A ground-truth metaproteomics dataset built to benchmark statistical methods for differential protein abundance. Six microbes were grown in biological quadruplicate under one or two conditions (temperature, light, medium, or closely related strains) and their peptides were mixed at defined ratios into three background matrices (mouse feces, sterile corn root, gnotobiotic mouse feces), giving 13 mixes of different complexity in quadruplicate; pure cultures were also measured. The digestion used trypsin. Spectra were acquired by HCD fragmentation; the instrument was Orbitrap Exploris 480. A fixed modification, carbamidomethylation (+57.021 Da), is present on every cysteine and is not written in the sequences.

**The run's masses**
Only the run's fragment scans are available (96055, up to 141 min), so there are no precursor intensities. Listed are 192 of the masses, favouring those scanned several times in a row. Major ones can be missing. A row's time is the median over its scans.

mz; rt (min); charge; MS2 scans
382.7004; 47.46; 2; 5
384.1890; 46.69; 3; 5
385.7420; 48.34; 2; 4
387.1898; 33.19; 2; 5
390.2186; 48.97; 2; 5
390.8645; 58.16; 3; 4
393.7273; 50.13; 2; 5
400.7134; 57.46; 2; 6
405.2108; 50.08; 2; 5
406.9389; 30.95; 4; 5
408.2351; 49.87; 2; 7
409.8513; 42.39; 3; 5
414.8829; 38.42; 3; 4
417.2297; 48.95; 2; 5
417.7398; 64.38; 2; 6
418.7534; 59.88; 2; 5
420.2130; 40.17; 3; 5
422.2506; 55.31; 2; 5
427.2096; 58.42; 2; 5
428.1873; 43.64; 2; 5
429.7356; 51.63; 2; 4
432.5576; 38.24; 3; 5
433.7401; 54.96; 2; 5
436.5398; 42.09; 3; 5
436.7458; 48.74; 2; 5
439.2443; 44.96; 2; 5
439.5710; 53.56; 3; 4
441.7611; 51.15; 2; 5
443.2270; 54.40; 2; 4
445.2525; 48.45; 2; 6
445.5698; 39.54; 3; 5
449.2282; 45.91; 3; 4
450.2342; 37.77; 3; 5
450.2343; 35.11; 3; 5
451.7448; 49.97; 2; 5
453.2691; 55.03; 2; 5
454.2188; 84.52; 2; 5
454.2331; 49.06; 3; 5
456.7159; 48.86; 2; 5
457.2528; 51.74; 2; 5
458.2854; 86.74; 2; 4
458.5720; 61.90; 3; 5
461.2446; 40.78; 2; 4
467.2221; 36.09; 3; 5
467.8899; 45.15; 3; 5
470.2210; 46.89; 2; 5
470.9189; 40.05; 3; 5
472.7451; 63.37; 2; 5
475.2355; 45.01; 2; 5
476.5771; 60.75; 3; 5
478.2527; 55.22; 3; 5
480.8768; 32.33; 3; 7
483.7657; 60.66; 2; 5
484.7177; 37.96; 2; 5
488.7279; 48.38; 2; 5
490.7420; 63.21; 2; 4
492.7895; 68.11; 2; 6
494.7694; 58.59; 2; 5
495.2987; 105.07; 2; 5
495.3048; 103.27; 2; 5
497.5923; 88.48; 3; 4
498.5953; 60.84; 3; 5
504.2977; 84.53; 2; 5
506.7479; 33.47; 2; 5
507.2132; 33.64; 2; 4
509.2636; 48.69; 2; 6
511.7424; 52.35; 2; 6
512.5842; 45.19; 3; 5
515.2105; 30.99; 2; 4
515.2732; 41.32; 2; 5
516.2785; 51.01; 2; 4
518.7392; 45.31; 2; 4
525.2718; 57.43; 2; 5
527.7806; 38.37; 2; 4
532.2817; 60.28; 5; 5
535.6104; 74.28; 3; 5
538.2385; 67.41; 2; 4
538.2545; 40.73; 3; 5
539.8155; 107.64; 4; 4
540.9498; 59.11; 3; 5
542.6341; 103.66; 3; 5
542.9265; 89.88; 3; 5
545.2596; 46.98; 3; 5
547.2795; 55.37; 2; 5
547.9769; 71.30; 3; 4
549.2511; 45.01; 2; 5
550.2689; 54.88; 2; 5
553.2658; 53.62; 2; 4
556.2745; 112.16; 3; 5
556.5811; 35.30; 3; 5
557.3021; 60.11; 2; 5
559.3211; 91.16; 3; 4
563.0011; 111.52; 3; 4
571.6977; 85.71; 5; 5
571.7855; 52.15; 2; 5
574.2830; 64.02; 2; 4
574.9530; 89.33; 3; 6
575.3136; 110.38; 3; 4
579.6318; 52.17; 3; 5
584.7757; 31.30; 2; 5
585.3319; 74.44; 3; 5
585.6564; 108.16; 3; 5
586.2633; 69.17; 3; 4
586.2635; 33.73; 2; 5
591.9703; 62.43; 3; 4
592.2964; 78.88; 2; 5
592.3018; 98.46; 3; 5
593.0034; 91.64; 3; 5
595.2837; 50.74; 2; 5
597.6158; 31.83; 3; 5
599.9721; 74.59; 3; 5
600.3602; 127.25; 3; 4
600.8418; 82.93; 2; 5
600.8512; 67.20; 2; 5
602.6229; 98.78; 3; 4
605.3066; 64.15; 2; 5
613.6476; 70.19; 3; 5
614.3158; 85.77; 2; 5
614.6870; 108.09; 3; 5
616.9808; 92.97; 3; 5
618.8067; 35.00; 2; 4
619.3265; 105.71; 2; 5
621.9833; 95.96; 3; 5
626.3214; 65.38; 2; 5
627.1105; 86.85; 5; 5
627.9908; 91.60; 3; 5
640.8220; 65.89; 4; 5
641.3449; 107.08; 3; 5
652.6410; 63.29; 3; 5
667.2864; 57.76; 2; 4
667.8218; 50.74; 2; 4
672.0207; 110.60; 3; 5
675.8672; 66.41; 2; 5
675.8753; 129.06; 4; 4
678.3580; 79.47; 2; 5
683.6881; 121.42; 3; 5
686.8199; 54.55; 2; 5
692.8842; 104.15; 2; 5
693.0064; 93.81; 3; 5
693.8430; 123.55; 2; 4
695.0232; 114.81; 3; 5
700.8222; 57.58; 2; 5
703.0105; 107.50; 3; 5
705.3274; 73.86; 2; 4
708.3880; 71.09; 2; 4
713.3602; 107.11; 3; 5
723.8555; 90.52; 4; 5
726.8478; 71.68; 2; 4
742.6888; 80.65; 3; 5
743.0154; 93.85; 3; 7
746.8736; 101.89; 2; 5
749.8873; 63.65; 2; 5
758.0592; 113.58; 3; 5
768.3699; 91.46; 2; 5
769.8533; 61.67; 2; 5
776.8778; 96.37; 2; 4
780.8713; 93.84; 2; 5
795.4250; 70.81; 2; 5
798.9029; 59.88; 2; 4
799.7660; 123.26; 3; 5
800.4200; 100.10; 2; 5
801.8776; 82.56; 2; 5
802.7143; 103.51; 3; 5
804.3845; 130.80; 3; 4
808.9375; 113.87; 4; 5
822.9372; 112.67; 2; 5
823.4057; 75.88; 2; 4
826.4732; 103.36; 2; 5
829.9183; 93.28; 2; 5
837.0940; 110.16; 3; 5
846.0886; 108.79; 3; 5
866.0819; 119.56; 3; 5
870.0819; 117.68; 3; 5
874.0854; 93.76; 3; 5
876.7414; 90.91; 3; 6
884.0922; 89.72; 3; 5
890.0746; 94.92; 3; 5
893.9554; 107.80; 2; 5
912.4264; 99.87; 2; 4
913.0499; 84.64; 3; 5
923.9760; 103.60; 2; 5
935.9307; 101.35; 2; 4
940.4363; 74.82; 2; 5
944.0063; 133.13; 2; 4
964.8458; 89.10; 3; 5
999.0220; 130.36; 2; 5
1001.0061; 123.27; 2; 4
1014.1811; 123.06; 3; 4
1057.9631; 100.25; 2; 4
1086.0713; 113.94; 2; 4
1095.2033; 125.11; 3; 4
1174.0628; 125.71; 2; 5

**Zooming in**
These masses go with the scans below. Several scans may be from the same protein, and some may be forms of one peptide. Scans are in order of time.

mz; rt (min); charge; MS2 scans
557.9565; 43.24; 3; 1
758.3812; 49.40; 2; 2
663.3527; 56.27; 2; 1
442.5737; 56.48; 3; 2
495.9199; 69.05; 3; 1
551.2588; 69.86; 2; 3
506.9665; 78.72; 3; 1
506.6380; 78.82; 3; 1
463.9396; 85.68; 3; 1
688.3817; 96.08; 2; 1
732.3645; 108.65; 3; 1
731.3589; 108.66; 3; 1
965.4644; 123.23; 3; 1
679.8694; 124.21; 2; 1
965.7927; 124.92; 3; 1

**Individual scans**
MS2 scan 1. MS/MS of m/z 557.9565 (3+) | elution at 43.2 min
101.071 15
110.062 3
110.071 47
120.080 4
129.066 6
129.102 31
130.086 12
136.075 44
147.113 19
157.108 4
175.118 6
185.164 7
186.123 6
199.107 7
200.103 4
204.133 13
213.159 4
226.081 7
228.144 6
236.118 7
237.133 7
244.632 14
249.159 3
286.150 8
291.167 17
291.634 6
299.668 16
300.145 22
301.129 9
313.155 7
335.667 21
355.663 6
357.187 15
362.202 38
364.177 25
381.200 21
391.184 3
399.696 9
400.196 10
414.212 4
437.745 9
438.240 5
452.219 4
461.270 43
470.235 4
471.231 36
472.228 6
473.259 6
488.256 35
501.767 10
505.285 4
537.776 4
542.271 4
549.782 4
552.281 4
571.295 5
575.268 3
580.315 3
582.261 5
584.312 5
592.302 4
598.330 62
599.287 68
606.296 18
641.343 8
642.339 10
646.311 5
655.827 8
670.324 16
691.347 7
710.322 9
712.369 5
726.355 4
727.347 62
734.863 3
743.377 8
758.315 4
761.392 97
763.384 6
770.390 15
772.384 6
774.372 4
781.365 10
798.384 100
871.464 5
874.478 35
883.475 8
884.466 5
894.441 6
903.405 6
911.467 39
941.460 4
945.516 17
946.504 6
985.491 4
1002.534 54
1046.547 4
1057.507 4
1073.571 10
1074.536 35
Best candidate: RAENQAGAIYHVASGK
Confidence: 0.99
Protein: SMP-30/Gluconolactonase/LRE-like region domain-containing protein (RL0914, Q1MKU3, Rhizobium johnstonii)
Explained peaks:
147.113  y(1)
204.133  y(2)
291.167  y(3)
362.202  y(4)
461.270  y(5)
598.330  y(6)
299.668  y(6)^2+
761.392  y(7)
381.200  y(7)^2+
874.478  y(8)
437.745  y(8)^2+
945.516  y(9)
473.259  y(9)^2+
1002.534  y(10)
501.767  y(10)^2+
1073.571  y(11)
228.144  b(2)
357.187  b(3)
471.231  b(4)
236.118  b(4)^2+
599.287  b(5)
300.145  b(5)^2+
670.324  b(6)
335.667  b(6)^2+
727.347  b(7)
364.177  b(7)^2+
798.384  b(8)
399.696  b(8)^2+
911.467  b(9)
1074.536  b(10)
537.776  b(10)^2+
606.296  b(11)^2+
655.827  b(12)^2+
691.347  b(13)^2+
734.863  b(14)^2+
763.384  b(15)^2+
129.102  y(1)-H2O
130.086  y(1)-NH3
186.123  y(2)-H2O
580.315  y(6)-H2O
743.377  y(7)-H2O
582.261  b(5)-NH3
291.634  b(5)-NH3^2+
710.322  b(7)-NH3
355.663  b(7)-NH3^2+
781.365  b(8)-NH3
391.184  b(8)-NH3^2+
894.441  b(9)-NH3
1057.507  b(10)-NH3
726.355  b(14)-NH3^2+
571.295  a(5)
770.390  a(8)
883.475  a(9)
552.281  precursor-NH3^3+
129.066  int(AG)
200.103  int(QA)
237.133  int(HV)
301.129  int(YH)
400.196  int(YHV)
414.212  int(IYH)
101.071  imm. Q
110.071  imm. H
136.075  imm. Y

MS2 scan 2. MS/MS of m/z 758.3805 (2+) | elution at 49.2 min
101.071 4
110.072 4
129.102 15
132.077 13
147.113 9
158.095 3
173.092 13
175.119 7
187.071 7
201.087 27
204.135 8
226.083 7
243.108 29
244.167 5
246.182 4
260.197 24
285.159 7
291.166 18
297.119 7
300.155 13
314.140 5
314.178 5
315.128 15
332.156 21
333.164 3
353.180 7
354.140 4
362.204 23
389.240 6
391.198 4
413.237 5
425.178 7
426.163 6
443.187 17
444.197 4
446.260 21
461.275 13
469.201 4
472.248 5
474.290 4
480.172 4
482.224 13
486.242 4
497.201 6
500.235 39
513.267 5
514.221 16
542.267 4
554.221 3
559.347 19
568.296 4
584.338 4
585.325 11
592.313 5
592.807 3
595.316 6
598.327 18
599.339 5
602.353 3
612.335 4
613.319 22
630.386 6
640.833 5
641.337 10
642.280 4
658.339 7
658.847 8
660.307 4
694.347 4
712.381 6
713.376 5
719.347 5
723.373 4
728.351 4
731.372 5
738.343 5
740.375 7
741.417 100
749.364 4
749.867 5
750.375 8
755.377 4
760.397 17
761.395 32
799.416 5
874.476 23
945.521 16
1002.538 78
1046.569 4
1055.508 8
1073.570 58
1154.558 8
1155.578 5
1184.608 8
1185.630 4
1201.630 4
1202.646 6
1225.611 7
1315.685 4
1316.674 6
Compared with scan 1, this peptide measures about 156.10 Da lighter. Shared peaks include scan 1's y(4), y(5), y(6), y(7), y(8), y(9), y(10) and y(11). Moved by the same mass: scan 1's b(3) to 201.087 (b(2) here), b(4) to 315.128 (b(3) here), b(5) to 443.187 (b(4) here), b(6) to 514.221 (b(5) here), b(8) to 642.280 (b(7) here).
Best candidate: AENQAGAIYHVASGK
Confidence: 0.99
Protein: SMP-30/Gluconolactonase/LRE-like region domain-containing protein (RL0914, Q1MKU3, Rhizobium johnstonii)
Explained peaks:
147.113  y(1)
204.135  y(2)
291.166  y(3)
362.204  y(4)
461.275  y(5)
598.327  y(6)
761.395  y(7)
874.476  y(8)
945.521  y(9)
1002.538  y(10)
1073.570  y(11)
1201.630  y(12)
1315.685  y(13)
658.339  y(13)^2+
201.087  b(2)
315.128  b(3)
443.187  b(4)
514.221  b(5)
642.280  b(7)
755.377  b(8)
1055.508  b(10)
1154.558  b(11)
1225.611  b(12)
129.102  y(1)-H2O
1184.608  y(12)-NH3
592.313  y(12)-H2O^2+
592.807  y(12)-NH3^2+
297.119  b(3)-H2O
425.178  b(4)-H2O
426.163  b(4)-NH3
497.201  b(5)-NH3
554.221  b(6)-NH3
738.343  b(8)-NH3
173.092  a(2)
749.364  precursor-H2O^2+
749.867  precursor-NH3^2+
243.108  int(NQ)
101.071  imm. Q
110.072  imm. H
750.375  precursor-NH3^2+ 13C

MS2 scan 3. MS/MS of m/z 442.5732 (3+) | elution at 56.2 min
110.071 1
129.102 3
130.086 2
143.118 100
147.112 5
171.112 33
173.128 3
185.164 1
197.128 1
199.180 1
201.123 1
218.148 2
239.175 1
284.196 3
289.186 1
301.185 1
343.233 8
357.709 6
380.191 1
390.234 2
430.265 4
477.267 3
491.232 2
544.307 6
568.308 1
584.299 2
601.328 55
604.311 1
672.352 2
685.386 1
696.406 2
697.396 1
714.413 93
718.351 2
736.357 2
Best candidate: ELHELNLSTAAK
Confidence: 0.90
Protein: SMP-30/Gluconolactonase/LRE-like region domain-containing protein (RL0914, Q1MKU3, Rhizobium johnstonii)
Explained peaks:
147.112  y(1)
218.148  y(2)
289.186  y(3)
390.234  y(4)
477.267  y(5)
380.191  b(3)
736.357  b(6)
129.102  y(1)-H2O
130.086  y(1)-NH3
201.123  y(2)-NH3
604.311  b(5)-H2O
718.351  b(6)-H2O
110.071  imm. H
Apparently also in the isolation window: GILGNSPVK, charge 2, m/z 442.76; its peaks: b(2) 171.112, b(3) 284.196, y(3) 343.233, y(4) 430.265, y(5) 544.307, y(6) 601.328, y(7) 714.413

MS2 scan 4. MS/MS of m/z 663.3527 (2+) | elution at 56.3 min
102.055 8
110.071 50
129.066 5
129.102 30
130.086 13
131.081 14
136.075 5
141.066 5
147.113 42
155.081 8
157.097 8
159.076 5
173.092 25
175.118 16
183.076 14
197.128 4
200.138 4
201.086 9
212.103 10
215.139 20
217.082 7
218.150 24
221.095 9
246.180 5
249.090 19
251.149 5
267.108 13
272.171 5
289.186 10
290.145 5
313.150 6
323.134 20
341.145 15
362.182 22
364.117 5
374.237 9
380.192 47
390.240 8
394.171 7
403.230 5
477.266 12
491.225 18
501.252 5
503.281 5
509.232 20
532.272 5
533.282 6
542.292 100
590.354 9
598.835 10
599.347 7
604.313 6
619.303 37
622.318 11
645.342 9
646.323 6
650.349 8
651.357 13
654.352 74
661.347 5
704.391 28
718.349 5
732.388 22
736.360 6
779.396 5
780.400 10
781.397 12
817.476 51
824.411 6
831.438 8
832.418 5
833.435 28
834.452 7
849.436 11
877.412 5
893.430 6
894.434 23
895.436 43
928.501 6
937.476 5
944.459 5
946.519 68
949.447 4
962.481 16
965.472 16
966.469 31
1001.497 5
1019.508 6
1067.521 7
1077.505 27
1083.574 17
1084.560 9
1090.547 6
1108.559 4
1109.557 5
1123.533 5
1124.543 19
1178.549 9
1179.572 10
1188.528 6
The same neutral mass as scan 3, at another charge and at about the same time. Shared peaks include scan 3's b(3), b(6), y(1), y(2), y(3) and y(5).
Best candidate: ELHELNLSTAAK
Confidence: 0.99
Protein: SMP-30/Gluconolactonase/LRE-like region domain-containing protein (RL0914, Q1MKU3, Rhizobium johnstonii)
Explained peaks:
147.113  y(1)
218.150  y(2)
289.186  y(3)
477.266  y(5)
590.354  y(6)
704.391  y(7)
817.476  y(8)
946.519  y(9)
1083.574  y(10)
542.292  y(10)^2+
598.835  y(11)^2+
380.192  b(3)
509.232  b(4)
622.318  b(5)
736.360  b(6)
1108.559  b(10)
129.102  y(1)-H2O
130.086  y(1)-NH3
200.138  y(2)-H2O
928.501  y(9)-H2O
533.282  y(10)-H2O^2+
362.182  b(3)-H2O
491.225  b(4)-H2O
604.313  b(5)-H2O
718.349  b(6)-H2O
831.438  b(7)-H2O
832.418  b(7)-NH3
1019.508  b(9)-H2O
1090.547  b(10)-H2O
102.055  a(1)
215.139  a(2)
654.352  precursor-H2O^2+
155.081  int(TA-H2O)
173.092  int(TA)
251.149  int(LH)
267.108  int(HE)
110.071  imm. H
1109.557  b(10) 13C
Apparently also in the isolation window: M(+15.99)TDETISEIDR, charge 2, m/z 663.29; its peaks: y(1) 175.118, b(2) 249.090, y(2) 290.145, b(3) 364.117, y(3) 403.230, y(4) 532.272, y(5) 619.303, y(6) 732.388, y(7) 833.435, y(8) 962.481, y(9) 1077.505, y(10) 1178.549

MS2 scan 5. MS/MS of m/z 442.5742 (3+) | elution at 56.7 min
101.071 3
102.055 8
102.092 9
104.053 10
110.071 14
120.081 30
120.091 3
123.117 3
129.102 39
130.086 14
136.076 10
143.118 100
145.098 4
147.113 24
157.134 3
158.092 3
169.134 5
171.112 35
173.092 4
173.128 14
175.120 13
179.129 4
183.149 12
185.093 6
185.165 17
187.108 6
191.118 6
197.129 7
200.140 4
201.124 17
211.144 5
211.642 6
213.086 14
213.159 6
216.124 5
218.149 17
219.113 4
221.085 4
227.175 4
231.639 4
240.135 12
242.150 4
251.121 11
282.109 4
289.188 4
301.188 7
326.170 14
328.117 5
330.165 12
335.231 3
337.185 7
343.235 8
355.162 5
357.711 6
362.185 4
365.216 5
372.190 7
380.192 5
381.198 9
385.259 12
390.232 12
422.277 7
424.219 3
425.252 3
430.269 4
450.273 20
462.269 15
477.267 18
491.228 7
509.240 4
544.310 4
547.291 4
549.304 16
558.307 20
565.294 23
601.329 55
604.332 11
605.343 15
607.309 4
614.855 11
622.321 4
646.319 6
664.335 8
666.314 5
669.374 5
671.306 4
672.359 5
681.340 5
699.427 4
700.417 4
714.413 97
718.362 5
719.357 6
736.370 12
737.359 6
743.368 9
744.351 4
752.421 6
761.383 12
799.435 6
The same precursor as scan 3. The peaks in common include that scan's b(3), b(6), y(1), y(2), y(3), y(4) and y(5).
Best candidate: ELHELNLSTAAK
Confidence: 0.99
Protein: SMP-30/Gluconolactonase/LRE-like region domain-containing protein (RL0914, Q1MKU3, Rhizobium johnstonii)
Explained peaks:
147.113  y(1)
218.149  y(2)
289.188  y(3)
145.098  y(3)^2+
390.232  y(4)
477.267  y(5)
380.192  b(3)
509.240  b(4)
622.321  b(5)
736.370  b(6)
129.102  y(1)-H2O
130.086  y(1)-NH3
200.140  y(2)-H2O
201.124  y(2)-NH3
187.108  y(4)-NH3^2+
362.185  b(3)-H2O
491.228  b(4)-H2O
718.362  b(6)-H2O
102.055  a(1)
110.071  imm. H
Apparently also in the isolation window: GILGNSPVK, charge 2, m/z 442.76; its peaks: b(2) 171.112, y(3) 343.235, y(4) 430.269, y(5) 544.310, y(6) 601.329, y(7) 714.413

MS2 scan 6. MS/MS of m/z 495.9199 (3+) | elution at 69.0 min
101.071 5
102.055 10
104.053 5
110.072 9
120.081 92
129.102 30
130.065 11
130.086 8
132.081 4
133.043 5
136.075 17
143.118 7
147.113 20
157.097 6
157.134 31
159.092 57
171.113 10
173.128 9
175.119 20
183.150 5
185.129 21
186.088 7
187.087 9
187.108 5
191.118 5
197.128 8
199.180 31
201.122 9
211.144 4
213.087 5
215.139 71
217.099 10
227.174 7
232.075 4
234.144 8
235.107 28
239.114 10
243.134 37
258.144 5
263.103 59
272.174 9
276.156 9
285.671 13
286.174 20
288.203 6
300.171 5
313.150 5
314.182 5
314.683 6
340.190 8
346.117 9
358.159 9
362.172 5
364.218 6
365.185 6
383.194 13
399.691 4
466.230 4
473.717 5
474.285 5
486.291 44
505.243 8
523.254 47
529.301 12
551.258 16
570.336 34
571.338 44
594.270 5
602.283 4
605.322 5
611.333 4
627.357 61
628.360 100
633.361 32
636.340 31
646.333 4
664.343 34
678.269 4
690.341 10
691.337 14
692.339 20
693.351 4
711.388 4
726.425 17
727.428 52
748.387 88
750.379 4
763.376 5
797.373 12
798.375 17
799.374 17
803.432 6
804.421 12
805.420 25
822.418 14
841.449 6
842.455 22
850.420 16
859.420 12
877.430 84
Best candidate: THPSGALWIGTMSK
Confidence: 0.99
Protein: SMP-30/Gluconolactonase/LRE-like region domain-containing protein (RL0914, Q1MKU3, Rhizobium johnstonii)
Explained peaks:
147.113  y(1)
234.144  y(2)
365.185  y(3)
466.230  y(4)
523.254  y(5)
636.340  y(6)
822.418  y(7)
239.114  b(2)
551.258  b(6)
664.343  b(7)
850.420  b(8)
129.102  y(1)-H2O
130.086  y(1)-NH3
505.243  y(5)-H2O
646.333  b(7)-H2O
104.053  imm. M
110.072  imm. H
159.092  imm. W
Apparently also in the isolation window: FDVGPGQLR, charge 2, m/z 494.77; its peaks: y(1) 175.119, b(2) 263.103, y(2) 288.203, b(3) 362.172, y(5) 570.336, y(6) 627.357, y(7) 726.425, y(8) 841.449

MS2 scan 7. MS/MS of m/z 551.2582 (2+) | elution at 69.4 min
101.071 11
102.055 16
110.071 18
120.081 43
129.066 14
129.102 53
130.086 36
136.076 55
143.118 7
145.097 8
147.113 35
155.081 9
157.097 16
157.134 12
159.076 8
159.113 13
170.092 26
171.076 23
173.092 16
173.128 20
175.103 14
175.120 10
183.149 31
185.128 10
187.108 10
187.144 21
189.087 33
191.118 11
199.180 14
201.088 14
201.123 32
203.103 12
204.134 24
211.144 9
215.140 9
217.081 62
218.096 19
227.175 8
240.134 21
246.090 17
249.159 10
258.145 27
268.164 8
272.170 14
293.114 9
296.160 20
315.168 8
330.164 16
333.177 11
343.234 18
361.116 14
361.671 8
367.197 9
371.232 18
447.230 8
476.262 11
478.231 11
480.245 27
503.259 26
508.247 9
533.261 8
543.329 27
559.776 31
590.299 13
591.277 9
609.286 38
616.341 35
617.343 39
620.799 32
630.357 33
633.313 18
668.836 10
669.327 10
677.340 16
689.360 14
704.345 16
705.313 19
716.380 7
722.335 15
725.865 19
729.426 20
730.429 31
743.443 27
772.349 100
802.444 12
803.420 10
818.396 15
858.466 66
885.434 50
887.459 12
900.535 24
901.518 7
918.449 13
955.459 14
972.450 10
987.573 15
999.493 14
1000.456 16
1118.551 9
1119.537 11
Best candidate: TDIYEFEGK
Confidence: 0.99
Protein: SMP-30/Gluconolactonase/LRE-like region domain-containing protein (RL0914, Q1MKU3, Rhizobium johnstonii)
Explained peaks:
147.113  y(1)
204.134  y(2)
333.177  y(3)
480.245  y(4)
609.286  y(5)
772.349  y(6)
885.434  y(7)
1000.456  y(8)
217.081  b(2)
330.164  b(3)
129.102  y(1)-H2O
130.086  y(1)-NH3
187.108  y(2)-NH3
315.168  y(3)-H2O
591.277  y(5)-H2O
189.087  a(2)
102.055  imm. E
120.081  imm. F
136.076  imm. Y
Apparently also in the isolation window: LSGLIIGQNGK, charge 2, m/z 550.33; its peaks: b(2) 201.123, b(3) 258.145, y(5) 503.259, y(6) 616.341, y(7) 729.426

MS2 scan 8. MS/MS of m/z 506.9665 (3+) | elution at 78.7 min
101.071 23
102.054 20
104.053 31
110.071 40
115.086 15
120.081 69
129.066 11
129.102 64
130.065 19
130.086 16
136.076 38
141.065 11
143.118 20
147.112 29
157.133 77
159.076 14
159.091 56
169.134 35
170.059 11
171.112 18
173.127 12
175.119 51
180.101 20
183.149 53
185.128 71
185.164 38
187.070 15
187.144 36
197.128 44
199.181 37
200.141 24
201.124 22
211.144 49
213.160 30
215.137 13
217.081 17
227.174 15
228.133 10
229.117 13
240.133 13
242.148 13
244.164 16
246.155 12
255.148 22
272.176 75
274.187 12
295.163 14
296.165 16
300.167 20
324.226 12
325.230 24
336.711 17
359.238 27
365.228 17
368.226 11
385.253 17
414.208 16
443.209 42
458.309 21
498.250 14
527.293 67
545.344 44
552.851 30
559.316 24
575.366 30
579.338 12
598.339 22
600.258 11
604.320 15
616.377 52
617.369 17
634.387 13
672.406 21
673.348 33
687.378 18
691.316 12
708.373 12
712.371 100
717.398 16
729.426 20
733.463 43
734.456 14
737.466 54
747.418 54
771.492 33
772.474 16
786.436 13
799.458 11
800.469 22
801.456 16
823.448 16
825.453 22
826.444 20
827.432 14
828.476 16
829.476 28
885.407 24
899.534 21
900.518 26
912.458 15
Best candidate: KVHPLPVMASVLAR picked at isotope +1
Confidence: 0.90
Protein: SMP-30/Gluconolactonase/LRE-like region domain-containing protein (RL0914, Q1MKU3, Rhizobium johnstonii)
Explained peaks:
175.119  y(1)
246.155  y(2)
359.238  y(3)
458.309  y(4)
545.344  y(5)
616.377  y(6)
747.418  y(7)
365.228  b(3)
575.366  b(5)
672.406  b(6)
336.711  b(6)^2+
771.492  b(7)
828.476  y(8)-H2O
829.476  y(8)-NH3
211.144  b(2)-NH3
104.053  imm. M
110.071  imm. H

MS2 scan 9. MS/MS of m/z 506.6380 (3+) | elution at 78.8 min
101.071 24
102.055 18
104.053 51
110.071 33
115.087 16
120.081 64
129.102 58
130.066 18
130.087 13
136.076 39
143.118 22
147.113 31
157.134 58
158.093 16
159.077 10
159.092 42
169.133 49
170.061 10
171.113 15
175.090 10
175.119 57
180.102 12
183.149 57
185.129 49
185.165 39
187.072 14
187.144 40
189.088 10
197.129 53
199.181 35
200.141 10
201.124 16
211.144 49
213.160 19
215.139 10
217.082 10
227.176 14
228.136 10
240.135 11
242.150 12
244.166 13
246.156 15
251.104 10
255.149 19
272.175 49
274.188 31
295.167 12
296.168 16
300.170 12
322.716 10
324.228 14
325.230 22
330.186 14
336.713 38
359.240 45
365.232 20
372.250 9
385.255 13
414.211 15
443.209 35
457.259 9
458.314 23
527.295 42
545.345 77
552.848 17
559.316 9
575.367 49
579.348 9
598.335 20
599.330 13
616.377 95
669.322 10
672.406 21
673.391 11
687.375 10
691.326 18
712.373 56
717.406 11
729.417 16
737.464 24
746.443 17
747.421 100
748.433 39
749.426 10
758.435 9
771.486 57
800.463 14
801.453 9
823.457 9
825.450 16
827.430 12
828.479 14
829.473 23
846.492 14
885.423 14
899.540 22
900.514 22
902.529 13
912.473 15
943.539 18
Best candidate: KVHPLPVMASVLAR
Confidence: 0.99
Protein: SMP-30/Gluconolactonase/LRE-like region domain-containing protein (RL0914, Q1MKU3, Rhizobium johnstonii)
Explained peaks:
175.119  y(1)
246.156  y(2)
359.240  y(3)
458.314  y(4)
545.345  y(5)
616.377  y(6)
747.421  y(7)
846.492  y(8)
943.539  y(9)
365.232  b(3)
575.367  b(5)
336.713  b(6)^2+
771.486  b(7)
902.529  b(8)
158.093  y(1)-NH3
729.417  y(7)-H2O
828.479  y(8)-H2O
211.144  b(2)-NH3
104.053  imm. M
110.071  imm. H

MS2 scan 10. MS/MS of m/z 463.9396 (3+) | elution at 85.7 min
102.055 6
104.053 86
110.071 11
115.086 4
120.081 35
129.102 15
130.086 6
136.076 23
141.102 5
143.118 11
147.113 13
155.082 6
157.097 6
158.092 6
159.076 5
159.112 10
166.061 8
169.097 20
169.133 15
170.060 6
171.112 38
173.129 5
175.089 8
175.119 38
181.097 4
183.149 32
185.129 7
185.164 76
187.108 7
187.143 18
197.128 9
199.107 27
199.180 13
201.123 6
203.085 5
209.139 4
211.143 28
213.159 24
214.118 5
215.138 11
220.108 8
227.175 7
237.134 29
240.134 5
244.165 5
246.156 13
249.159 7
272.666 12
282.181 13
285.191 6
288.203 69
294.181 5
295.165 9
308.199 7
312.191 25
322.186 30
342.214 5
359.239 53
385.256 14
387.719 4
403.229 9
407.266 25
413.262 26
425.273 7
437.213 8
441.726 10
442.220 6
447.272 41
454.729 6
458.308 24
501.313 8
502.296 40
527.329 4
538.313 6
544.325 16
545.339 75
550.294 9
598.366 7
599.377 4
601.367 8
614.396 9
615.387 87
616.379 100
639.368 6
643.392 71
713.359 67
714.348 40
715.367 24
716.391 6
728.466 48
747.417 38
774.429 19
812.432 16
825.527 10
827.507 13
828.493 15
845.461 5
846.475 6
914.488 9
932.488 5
Compared with scan 9, this peptide measures about 128.10 Da lighter. Recurring here: scan 9's y(1), y(2), y(3), y(4), y(5), y(6), y(7) and y(8). Moved by the same mass, divided by the ion's charge: that scan's b(3) to 237.134 (b(2) here), b(5) to 447.272 (b(4) here), b(6)^2+ to 272.666 (b(5)^2+ here), b(7) to 643.392 (b(6) here), b(8) to 774.429 (b(7) here).
Best candidate: VHPLPVMASVLAR
Confidence: 0.99
Protein: SMP-30/Gluconolactonase/LRE-like region domain-containing protein (RL0914, Q1MKU3, Rhizobium johnstonii)
Explained peaks:
175.119  y(1)
246.156  y(2)
359.239  y(3)
458.308  y(4)
545.339  y(5)
616.379  y(6)
747.417  y(7)
846.475  y(8)
237.134  b(2)
447.272  b(4)
544.325  b(5)
272.666  b(5)^2+
643.392  b(6)
774.429  b(7)
387.719  b(7)^2+
845.461  b(8)
932.488  b(9)
158.092  y(1)-NH3
342.214  y(3)-NH3
527.329  y(5)-H2O
598.366  y(6)-H2O
215.138  b(4)-H2O^2+
914.488  b(9)-H2O
209.139  a(2)
407.266  int(PLPV)
104.053  imm. M
110.071  imm. H
Apparently also in the isolation window: TPILVDLR, charge 2, m/z 463.79; its peaks: b(2) 199.107, y(2) 288.203, b(3) 312.191, y(3) 403.229, b(4) 425.273, y(4) 502.296, b(6) 639.368, y(6) 728.466

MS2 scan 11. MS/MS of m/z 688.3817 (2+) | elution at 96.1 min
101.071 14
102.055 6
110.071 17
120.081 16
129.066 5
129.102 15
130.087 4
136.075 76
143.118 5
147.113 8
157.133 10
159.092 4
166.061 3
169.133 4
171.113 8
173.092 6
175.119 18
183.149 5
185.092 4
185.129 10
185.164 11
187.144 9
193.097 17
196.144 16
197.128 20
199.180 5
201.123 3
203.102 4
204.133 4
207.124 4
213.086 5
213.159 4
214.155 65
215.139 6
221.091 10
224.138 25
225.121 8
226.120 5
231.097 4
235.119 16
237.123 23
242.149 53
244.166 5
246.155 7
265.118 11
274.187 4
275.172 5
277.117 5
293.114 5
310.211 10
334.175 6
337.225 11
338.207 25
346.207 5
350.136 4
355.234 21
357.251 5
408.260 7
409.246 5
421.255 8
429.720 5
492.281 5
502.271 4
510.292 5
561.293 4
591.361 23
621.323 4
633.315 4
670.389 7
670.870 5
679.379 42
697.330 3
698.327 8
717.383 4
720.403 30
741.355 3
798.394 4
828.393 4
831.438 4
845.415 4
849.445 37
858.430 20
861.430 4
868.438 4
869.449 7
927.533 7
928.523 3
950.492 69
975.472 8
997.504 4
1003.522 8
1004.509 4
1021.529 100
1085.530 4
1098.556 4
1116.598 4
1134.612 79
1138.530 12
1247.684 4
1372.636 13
Best candidate: QLIATEEGLFVR
Confidence: 0.99
Protein: SMP-30/Gluconolactonase/LRE-like region domain-containing protein (RL0914, Q1MKU3, Rhizobium johnstonii)
Explained peaks:
175.119  y(1)
274.187  y(2)
421.255  y(3)
591.361  y(5)
720.403  y(6)
849.445  y(7)
950.492  y(8)
1021.529  y(9)
1134.612  y(10)
242.149  b(2)
355.234  b(3)
831.438  y(7)-H2O
1003.522  y(9)-H2O
1004.509  y(9)-NH3
1116.598  y(10)-H2O
224.138  b(2)-H2O
225.121  b(2)-NH3
337.225  b(3)-H2O
338.207  b(3)-NH3
408.260  b(4)-H2O
409.246  b(4)-NH3
510.292  b(5)-NH3
101.071  a(1)
214.155  a(2)
679.379  precursor-H2O^2+
143.118  int(GL-CO)
157.133  int(IA-CO)
171.113  int(GL)
173.092  int(AT)
185.129  int(IA)
203.102  int(TE-CO)
213.086  int(TE-H2O)
231.097  int(TE)
102.055  imm. E
120.081  imm. F

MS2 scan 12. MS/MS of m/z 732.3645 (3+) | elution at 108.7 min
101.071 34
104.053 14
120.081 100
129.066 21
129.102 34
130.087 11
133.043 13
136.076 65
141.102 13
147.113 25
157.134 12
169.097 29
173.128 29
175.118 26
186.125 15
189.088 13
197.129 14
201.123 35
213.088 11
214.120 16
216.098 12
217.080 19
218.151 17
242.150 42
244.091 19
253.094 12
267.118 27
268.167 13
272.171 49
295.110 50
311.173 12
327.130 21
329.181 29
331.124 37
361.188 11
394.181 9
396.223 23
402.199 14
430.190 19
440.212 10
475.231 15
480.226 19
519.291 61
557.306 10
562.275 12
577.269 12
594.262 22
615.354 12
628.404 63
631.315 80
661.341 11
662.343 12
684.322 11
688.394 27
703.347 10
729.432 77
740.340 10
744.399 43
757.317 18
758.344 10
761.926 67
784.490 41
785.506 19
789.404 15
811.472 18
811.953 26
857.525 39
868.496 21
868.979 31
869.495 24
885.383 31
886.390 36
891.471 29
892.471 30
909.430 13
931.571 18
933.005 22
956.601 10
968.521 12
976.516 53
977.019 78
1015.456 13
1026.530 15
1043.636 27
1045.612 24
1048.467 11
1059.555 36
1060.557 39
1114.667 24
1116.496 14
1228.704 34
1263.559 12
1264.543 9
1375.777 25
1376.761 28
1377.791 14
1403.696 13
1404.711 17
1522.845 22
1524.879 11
Best candidate: YMVPAVQPSCPAFIGVNADR picked at isotope +3
Confidence: 0.99
Protein: SMP-30/Gluconolactonase/LRE-like region domain-containing protein (RL0914, Q1MKU3, Rhizobium johnstonii)
Explained peaks:
175.118  y(1)
361.188  y(3)
475.231  y(4)
631.315  y(6)
744.399  y(7)
891.471  y(8)
1059.555  y(10)
1403.696  y(13)
295.110  b(2)
394.181  b(3)
562.275  b(5)
661.341  b(6)
789.404  b(7)
1116.496  b(10)-NH3
267.118  a(2)
268.167  int(VPA)
396.223  int(PAVQ)
101.071  imm. Q
104.053  imm. M
120.081  imm. F
133.043  imm. C(cam)
136.076  imm. Y
662.343  b(6) 13C
892.471  y(8) 13C
1060.557  y(10) 13C

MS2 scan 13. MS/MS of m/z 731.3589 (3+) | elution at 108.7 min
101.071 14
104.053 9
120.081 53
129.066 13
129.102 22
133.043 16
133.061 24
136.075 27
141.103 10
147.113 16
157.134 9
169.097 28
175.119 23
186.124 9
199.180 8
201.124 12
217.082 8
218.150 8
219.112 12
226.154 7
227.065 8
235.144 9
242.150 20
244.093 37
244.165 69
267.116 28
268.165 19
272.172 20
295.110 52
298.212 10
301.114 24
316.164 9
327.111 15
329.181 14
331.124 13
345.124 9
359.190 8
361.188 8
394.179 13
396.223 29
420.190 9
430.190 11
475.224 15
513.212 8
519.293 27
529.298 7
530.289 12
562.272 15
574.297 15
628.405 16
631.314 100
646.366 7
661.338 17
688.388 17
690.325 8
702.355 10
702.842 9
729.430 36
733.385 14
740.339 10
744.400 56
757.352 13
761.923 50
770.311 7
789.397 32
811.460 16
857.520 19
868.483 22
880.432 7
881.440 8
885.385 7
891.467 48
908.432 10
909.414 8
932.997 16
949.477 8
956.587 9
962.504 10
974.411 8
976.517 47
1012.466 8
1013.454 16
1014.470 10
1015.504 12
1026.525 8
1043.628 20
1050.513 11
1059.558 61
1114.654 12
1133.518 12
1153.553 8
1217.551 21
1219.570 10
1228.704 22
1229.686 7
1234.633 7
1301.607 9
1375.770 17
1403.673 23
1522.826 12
Best candidate: YMVPAVQPSCPAFIGVNADR
Confidence: 0.99
Protein: SMP-30/Gluconolactonase/LRE-like region domain-containing protein (RL0914, Q1MKU3, Rhizobium johnstonii)
Explained peaks:
175.119  y(1)
361.188  y(3)
475.224  y(4)
574.297  y(5)
631.314  y(6)
316.164  y(6)^2+
744.400  y(7)
891.467  y(8)
962.504  y(9)
1059.558  y(10)
530.289  y(10)^2+
1219.570  y(11)
1403.673  y(13)
949.477  y(18)^2+
295.110  b(2)
394.179  b(3)
562.272  b(5)
661.338  b(6)
789.397  b(7)
1133.518  b(10)
1301.607  b(12)
757.352  y(14)-H2O^2+
267.116  a(2)
268.165  int(VPA)
301.114  int(NAD)
327.111  int(PSC-H2O)
345.124  int(PSC)
396.223  int(PAVQ)
513.212  int(PSCPA)
101.071  imm. Q
104.053  imm. M
120.081  imm. F
133.043  imm. C(cam)
136.075  imm. Y
Apparently also in the isolation window: GAISENVFFNASVKPLPGFAK, charge 3, m/z 731.73; its peaks: b(2) 129.066, y(1) 147.113, y(2) 218.150, b(3) 242.150, b(4) 329.181, y(5) 519.293, y(7) 729.430, y(8) 857.520, y(9) 956.587, y(10) 1043.628, y(11) 1114.654, y(12) 1228.704, y(13) 1375.770

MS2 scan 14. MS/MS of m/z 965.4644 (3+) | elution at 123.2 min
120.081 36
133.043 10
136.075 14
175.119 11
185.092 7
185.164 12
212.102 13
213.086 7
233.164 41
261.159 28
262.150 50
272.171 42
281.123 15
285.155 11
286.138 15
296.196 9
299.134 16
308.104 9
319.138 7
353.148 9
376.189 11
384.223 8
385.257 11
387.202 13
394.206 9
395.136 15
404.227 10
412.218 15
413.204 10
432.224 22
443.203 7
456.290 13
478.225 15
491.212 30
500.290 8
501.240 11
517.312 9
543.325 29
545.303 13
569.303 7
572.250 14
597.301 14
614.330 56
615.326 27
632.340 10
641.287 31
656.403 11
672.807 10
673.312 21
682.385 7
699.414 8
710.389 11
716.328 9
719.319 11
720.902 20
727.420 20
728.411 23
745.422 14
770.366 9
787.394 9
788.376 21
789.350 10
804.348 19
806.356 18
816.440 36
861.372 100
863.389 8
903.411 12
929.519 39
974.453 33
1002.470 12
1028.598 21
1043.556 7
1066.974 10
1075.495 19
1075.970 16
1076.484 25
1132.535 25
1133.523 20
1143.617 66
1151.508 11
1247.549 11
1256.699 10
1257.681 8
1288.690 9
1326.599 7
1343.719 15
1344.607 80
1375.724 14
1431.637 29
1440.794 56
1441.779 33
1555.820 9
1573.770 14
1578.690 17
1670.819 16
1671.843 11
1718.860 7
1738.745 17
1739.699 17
Best candidate: IFNGISIPNSICFSPDGTIGYYTDSR
Confidence: 0.99
Protein: SMP-30/Gluconolactonase/LRE-like region domain-containing protein (RL0914, Q1MKU3, Rhizobium johnstonii)
Explained peaks:
175.119  y(1)
262.150  y(2)
478.225  y(4)
641.287  y(5)
804.348  y(6)
861.372  y(7)
974.453  y(8)
1075.495  y(9)
1132.535  y(10)
1247.549  y(11)
1344.607  y(12)
672.807  y(12)^2+
1431.637  y(13)
716.328  y(13)^2+
1578.690  y(14)
1738.745  y(15)
261.159  b(2)
432.224  b(4)
545.303  b(5)
632.340  b(6)
745.422  b(7)
1043.556  b(10)
1326.599  y(12)-H2O
1066.974  y(19)-NH3^2+
614.330  b(6)-H2O
727.420  b(7)-H2O
233.164  a(2)
404.227  a(4)
517.312  a(5)
185.092  int(SP)
212.102  int(PN)
213.086  int(PD)
281.123  int(PNS-H2O)
285.155  int(NGI)
299.134  int(PNS)
308.104  int(CF)
319.138  int(FNG)
395.136  int(CFS)
412.218  int(SIPN)
572.250  int(PNSIC)
719.319  int(PNSICF)
120.081  imm. F
133.043  imm. C(cam)
136.075  imm. Y

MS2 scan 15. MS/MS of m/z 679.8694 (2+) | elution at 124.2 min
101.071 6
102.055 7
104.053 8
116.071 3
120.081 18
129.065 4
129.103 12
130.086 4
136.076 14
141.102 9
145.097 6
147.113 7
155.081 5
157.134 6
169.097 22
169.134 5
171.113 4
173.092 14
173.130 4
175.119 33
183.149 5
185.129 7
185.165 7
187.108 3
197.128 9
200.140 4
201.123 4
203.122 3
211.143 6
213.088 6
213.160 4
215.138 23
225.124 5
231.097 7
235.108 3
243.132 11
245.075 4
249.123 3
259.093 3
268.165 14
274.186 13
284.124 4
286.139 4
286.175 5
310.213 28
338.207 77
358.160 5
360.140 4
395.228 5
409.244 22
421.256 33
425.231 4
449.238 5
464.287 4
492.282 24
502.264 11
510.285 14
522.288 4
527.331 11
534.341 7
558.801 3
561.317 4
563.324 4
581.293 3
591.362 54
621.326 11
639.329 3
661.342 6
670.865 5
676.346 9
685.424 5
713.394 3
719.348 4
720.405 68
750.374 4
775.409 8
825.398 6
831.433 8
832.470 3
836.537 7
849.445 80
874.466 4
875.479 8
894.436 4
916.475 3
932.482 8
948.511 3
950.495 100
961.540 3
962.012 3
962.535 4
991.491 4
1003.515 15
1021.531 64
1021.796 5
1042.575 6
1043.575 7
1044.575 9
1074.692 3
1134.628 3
Against scan 11, the neutral mass is about 17.02 Da lighter. Shared peaks include that scan's y(1), y(2), y(3), y(5), y(6), y(7), y(8) and y(9). Shifted by that mass: scan 11's b(2) to 225.124, b(3) to 338.207.
Best candidate: (-17.03)-QLIATEEGLFVR
Confidence: 0.99
Protein: SMP-30/Gluconolactonase/LRE-like region domain-containing protein (RL0914, Q1MKU3, Rhizobium johnstonii)
Explained peaks:
175.119  y(1)
274.186  y(2)
421.256  y(3)
534.341  y(4)
591.362  y(5)
720.405  y(6)
849.445  y(7)
425.231  y(7)^2+
950.495  y(8)
1021.531  y(9)
225.124  b(2)
338.207  b(3)
409.244  b(4)
639.329  b(6)
825.398  b(8)
831.433  y(7)-H2O
932.482  y(8)-H2O
1003.515  y(9)-H2O
502.264  y(9)-H2O^2+
558.801  y(10)-H2O^2+
492.282  b(5)-H2O
621.326  b(6)-H2O
750.374  b(7)-H2O
197.128  a(2)
310.213  a(3)
670.865  precursor-H2O^2+
145.097  int(AT-CO)
155.081  int(AT-H2O)
157.134  int(IA-CO)
171.113  int(GL)
173.092  int(AT)
185.129  int(IA)
213.088  int(TE-H2O)
231.097  int(TE)
259.093  int(EE)
268.165  int(IAT-H2O)
286.175  int(IAT)
360.140  int(TEE)
101.071  imm. Q
102.055  imm. E
120.081  imm. F
Apparently also in the isolation window: VLMQDFTGVPAVVDLAAMR, charge 3, m/z 678.36; its peaks: b(2) 213.160, y(5) 561.317, y(6) 676.346, y(7) 775.409, b(9) 991.491, y(10) 1042.575

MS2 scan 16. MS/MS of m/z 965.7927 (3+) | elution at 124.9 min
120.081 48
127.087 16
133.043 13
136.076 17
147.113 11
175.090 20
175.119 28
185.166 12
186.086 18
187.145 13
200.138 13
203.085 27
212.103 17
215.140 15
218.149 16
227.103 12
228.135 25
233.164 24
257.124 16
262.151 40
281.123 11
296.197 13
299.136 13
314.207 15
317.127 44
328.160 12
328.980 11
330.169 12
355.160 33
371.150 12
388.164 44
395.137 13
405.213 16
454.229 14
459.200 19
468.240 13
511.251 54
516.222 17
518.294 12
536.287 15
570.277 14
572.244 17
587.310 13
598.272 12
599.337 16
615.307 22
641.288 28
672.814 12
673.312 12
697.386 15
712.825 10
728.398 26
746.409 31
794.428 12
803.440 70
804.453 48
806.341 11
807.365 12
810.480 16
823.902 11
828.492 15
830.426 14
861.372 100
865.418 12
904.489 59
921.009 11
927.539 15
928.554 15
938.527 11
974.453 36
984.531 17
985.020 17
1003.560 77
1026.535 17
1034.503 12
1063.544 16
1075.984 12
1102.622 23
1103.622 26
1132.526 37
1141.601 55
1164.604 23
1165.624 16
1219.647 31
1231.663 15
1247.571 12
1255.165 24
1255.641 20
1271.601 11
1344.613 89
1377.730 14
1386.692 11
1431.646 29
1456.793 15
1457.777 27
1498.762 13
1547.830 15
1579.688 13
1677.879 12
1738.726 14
Against scan 14, this peptide measures about 0.98 Da heavier. The peaks in common include that scan's y(7), y(8), y(10), y(11), y(12), y(12)^2+, y(13) and y(15). Moved by the same mass: that scan's b(7) to 746.409.
Best candidate: IFN(+0.98)GISIPNSICFSPDGTIGYYTDSR
Confidence: 0.90
Protein: SMP-30/Gluconolactonase/LRE-like region domain-containing protein (RL0914, Q1MKU3, Rhizobium johnstonii)
Explained peaks:
175.119  y(1)
262.151  y(2)
641.288  y(5)
861.372  y(7)
974.453  y(8)
1132.526  y(10)
1247.571  y(11)
1344.613  y(12)
672.814  y(12)^2+
1431.646  y(13)
1738.726  y(15)
746.409  b(7)
615.307  b(6)-H2O
728.398  b(7)-H2O
1026.535  b(10)-H2O
233.164  a(2)
281.123  int(PNS-H2O)
296.197  int(ISI-H2O)
299.136  int(PNS)
314.207  int(ISI)
395.137  int(CFS)
120.081  imm. F
133.043  imm. C(cam)
136.076  imm. Y
673.312  y(12)^2+ 13C

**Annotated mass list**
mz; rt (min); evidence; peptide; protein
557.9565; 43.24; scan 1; RAENQAGAIYHVASGK; SMP-30/Gluconolactonase/LRE-like region domain-containing protein (Q1MKU3)
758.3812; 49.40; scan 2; AENQAGAIYHVASGK; SMP-30/Gluconolactonase/LRE-like region domain-containing protein (Q1MKU3)
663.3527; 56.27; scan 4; ELHELNLSTAAK; SMP-30/Gluconolactonase/LRE-like region domain-containing protein (Q1MKU3)
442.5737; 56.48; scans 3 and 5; ELHELNLSTAAK; SMP-30/Gluconolactonase/LRE-like region domain-containing protein (Q1MKU3)
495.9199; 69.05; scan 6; THPSGALWIGTMSK; SMP-30/Gluconolactonase/LRE-like region domain-containing protein (Q1MKU3)
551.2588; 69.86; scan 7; TDIYEFEGK; SMP-30/Gluconolactonase/LRE-like region domain-containing protein (Q1MKU3)
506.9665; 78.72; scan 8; KVHPLPVMASVLAR picked at isotope +1; SMP-30/Gluconolactonase/LRE-like region domain-containing protein (Q1MKU3)
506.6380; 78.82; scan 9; KVHPLPVMASVLAR; SMP-30/Gluconolactonase/LRE-like region domain-containing protein (Q1MKU3)
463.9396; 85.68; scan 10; VHPLPVMASVLAR; SMP-30/Gluconolactonase/LRE-like region domain-containing protein (Q1MKU3)
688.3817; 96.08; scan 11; QLIATEEGLFVR; SMP-30/Gluconolactonase/LRE-like region domain-containing protein (Q1MKU3)
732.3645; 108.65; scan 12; YMVPAVQPSCPAFIGVNADR picked at isotope +3; SMP-30/Gluconolactonase/LRE-like region domain-containing protein (Q1MKU3)
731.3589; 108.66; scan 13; YMVPAVQPSCPAFIGVNADR; SMP-30/Gluconolactonase/LRE-like region domain-containing protein (Q1MKU3)
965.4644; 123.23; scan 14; IFNGISIPNSICFSPDGTIGYYTDSR; SMP-30/Gluconolactonase/LRE-like region domain-containing protein (Q1MKU3)
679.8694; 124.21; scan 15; (-17.03)-QLIATEEGLFVR; SMP-30/Gluconolactonase/LRE-like region domain-containing protein (Q1MKU3)
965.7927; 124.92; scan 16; IFN(+0.98)GISIPNSICFSPDGTIGYYTDSR; SMP-30/Gluconolactonase/LRE-like region domain-containing protein (Q1MKU3)

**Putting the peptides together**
- Scans 1, 2, 3, 4, 5, 6, 7, 8, 9, 10, 11, 12, 13, 14, 15 and 16: 10 peptides of SMP-30/Gluconolactonase/LRE-like region domain-containing protein (RL0914, Q1MKU3, Rhizobium johnstonii). These scans cover residues 2-10, 41-66, 72-83, 110-139, 143-168 and 235-254 of its 295 residues.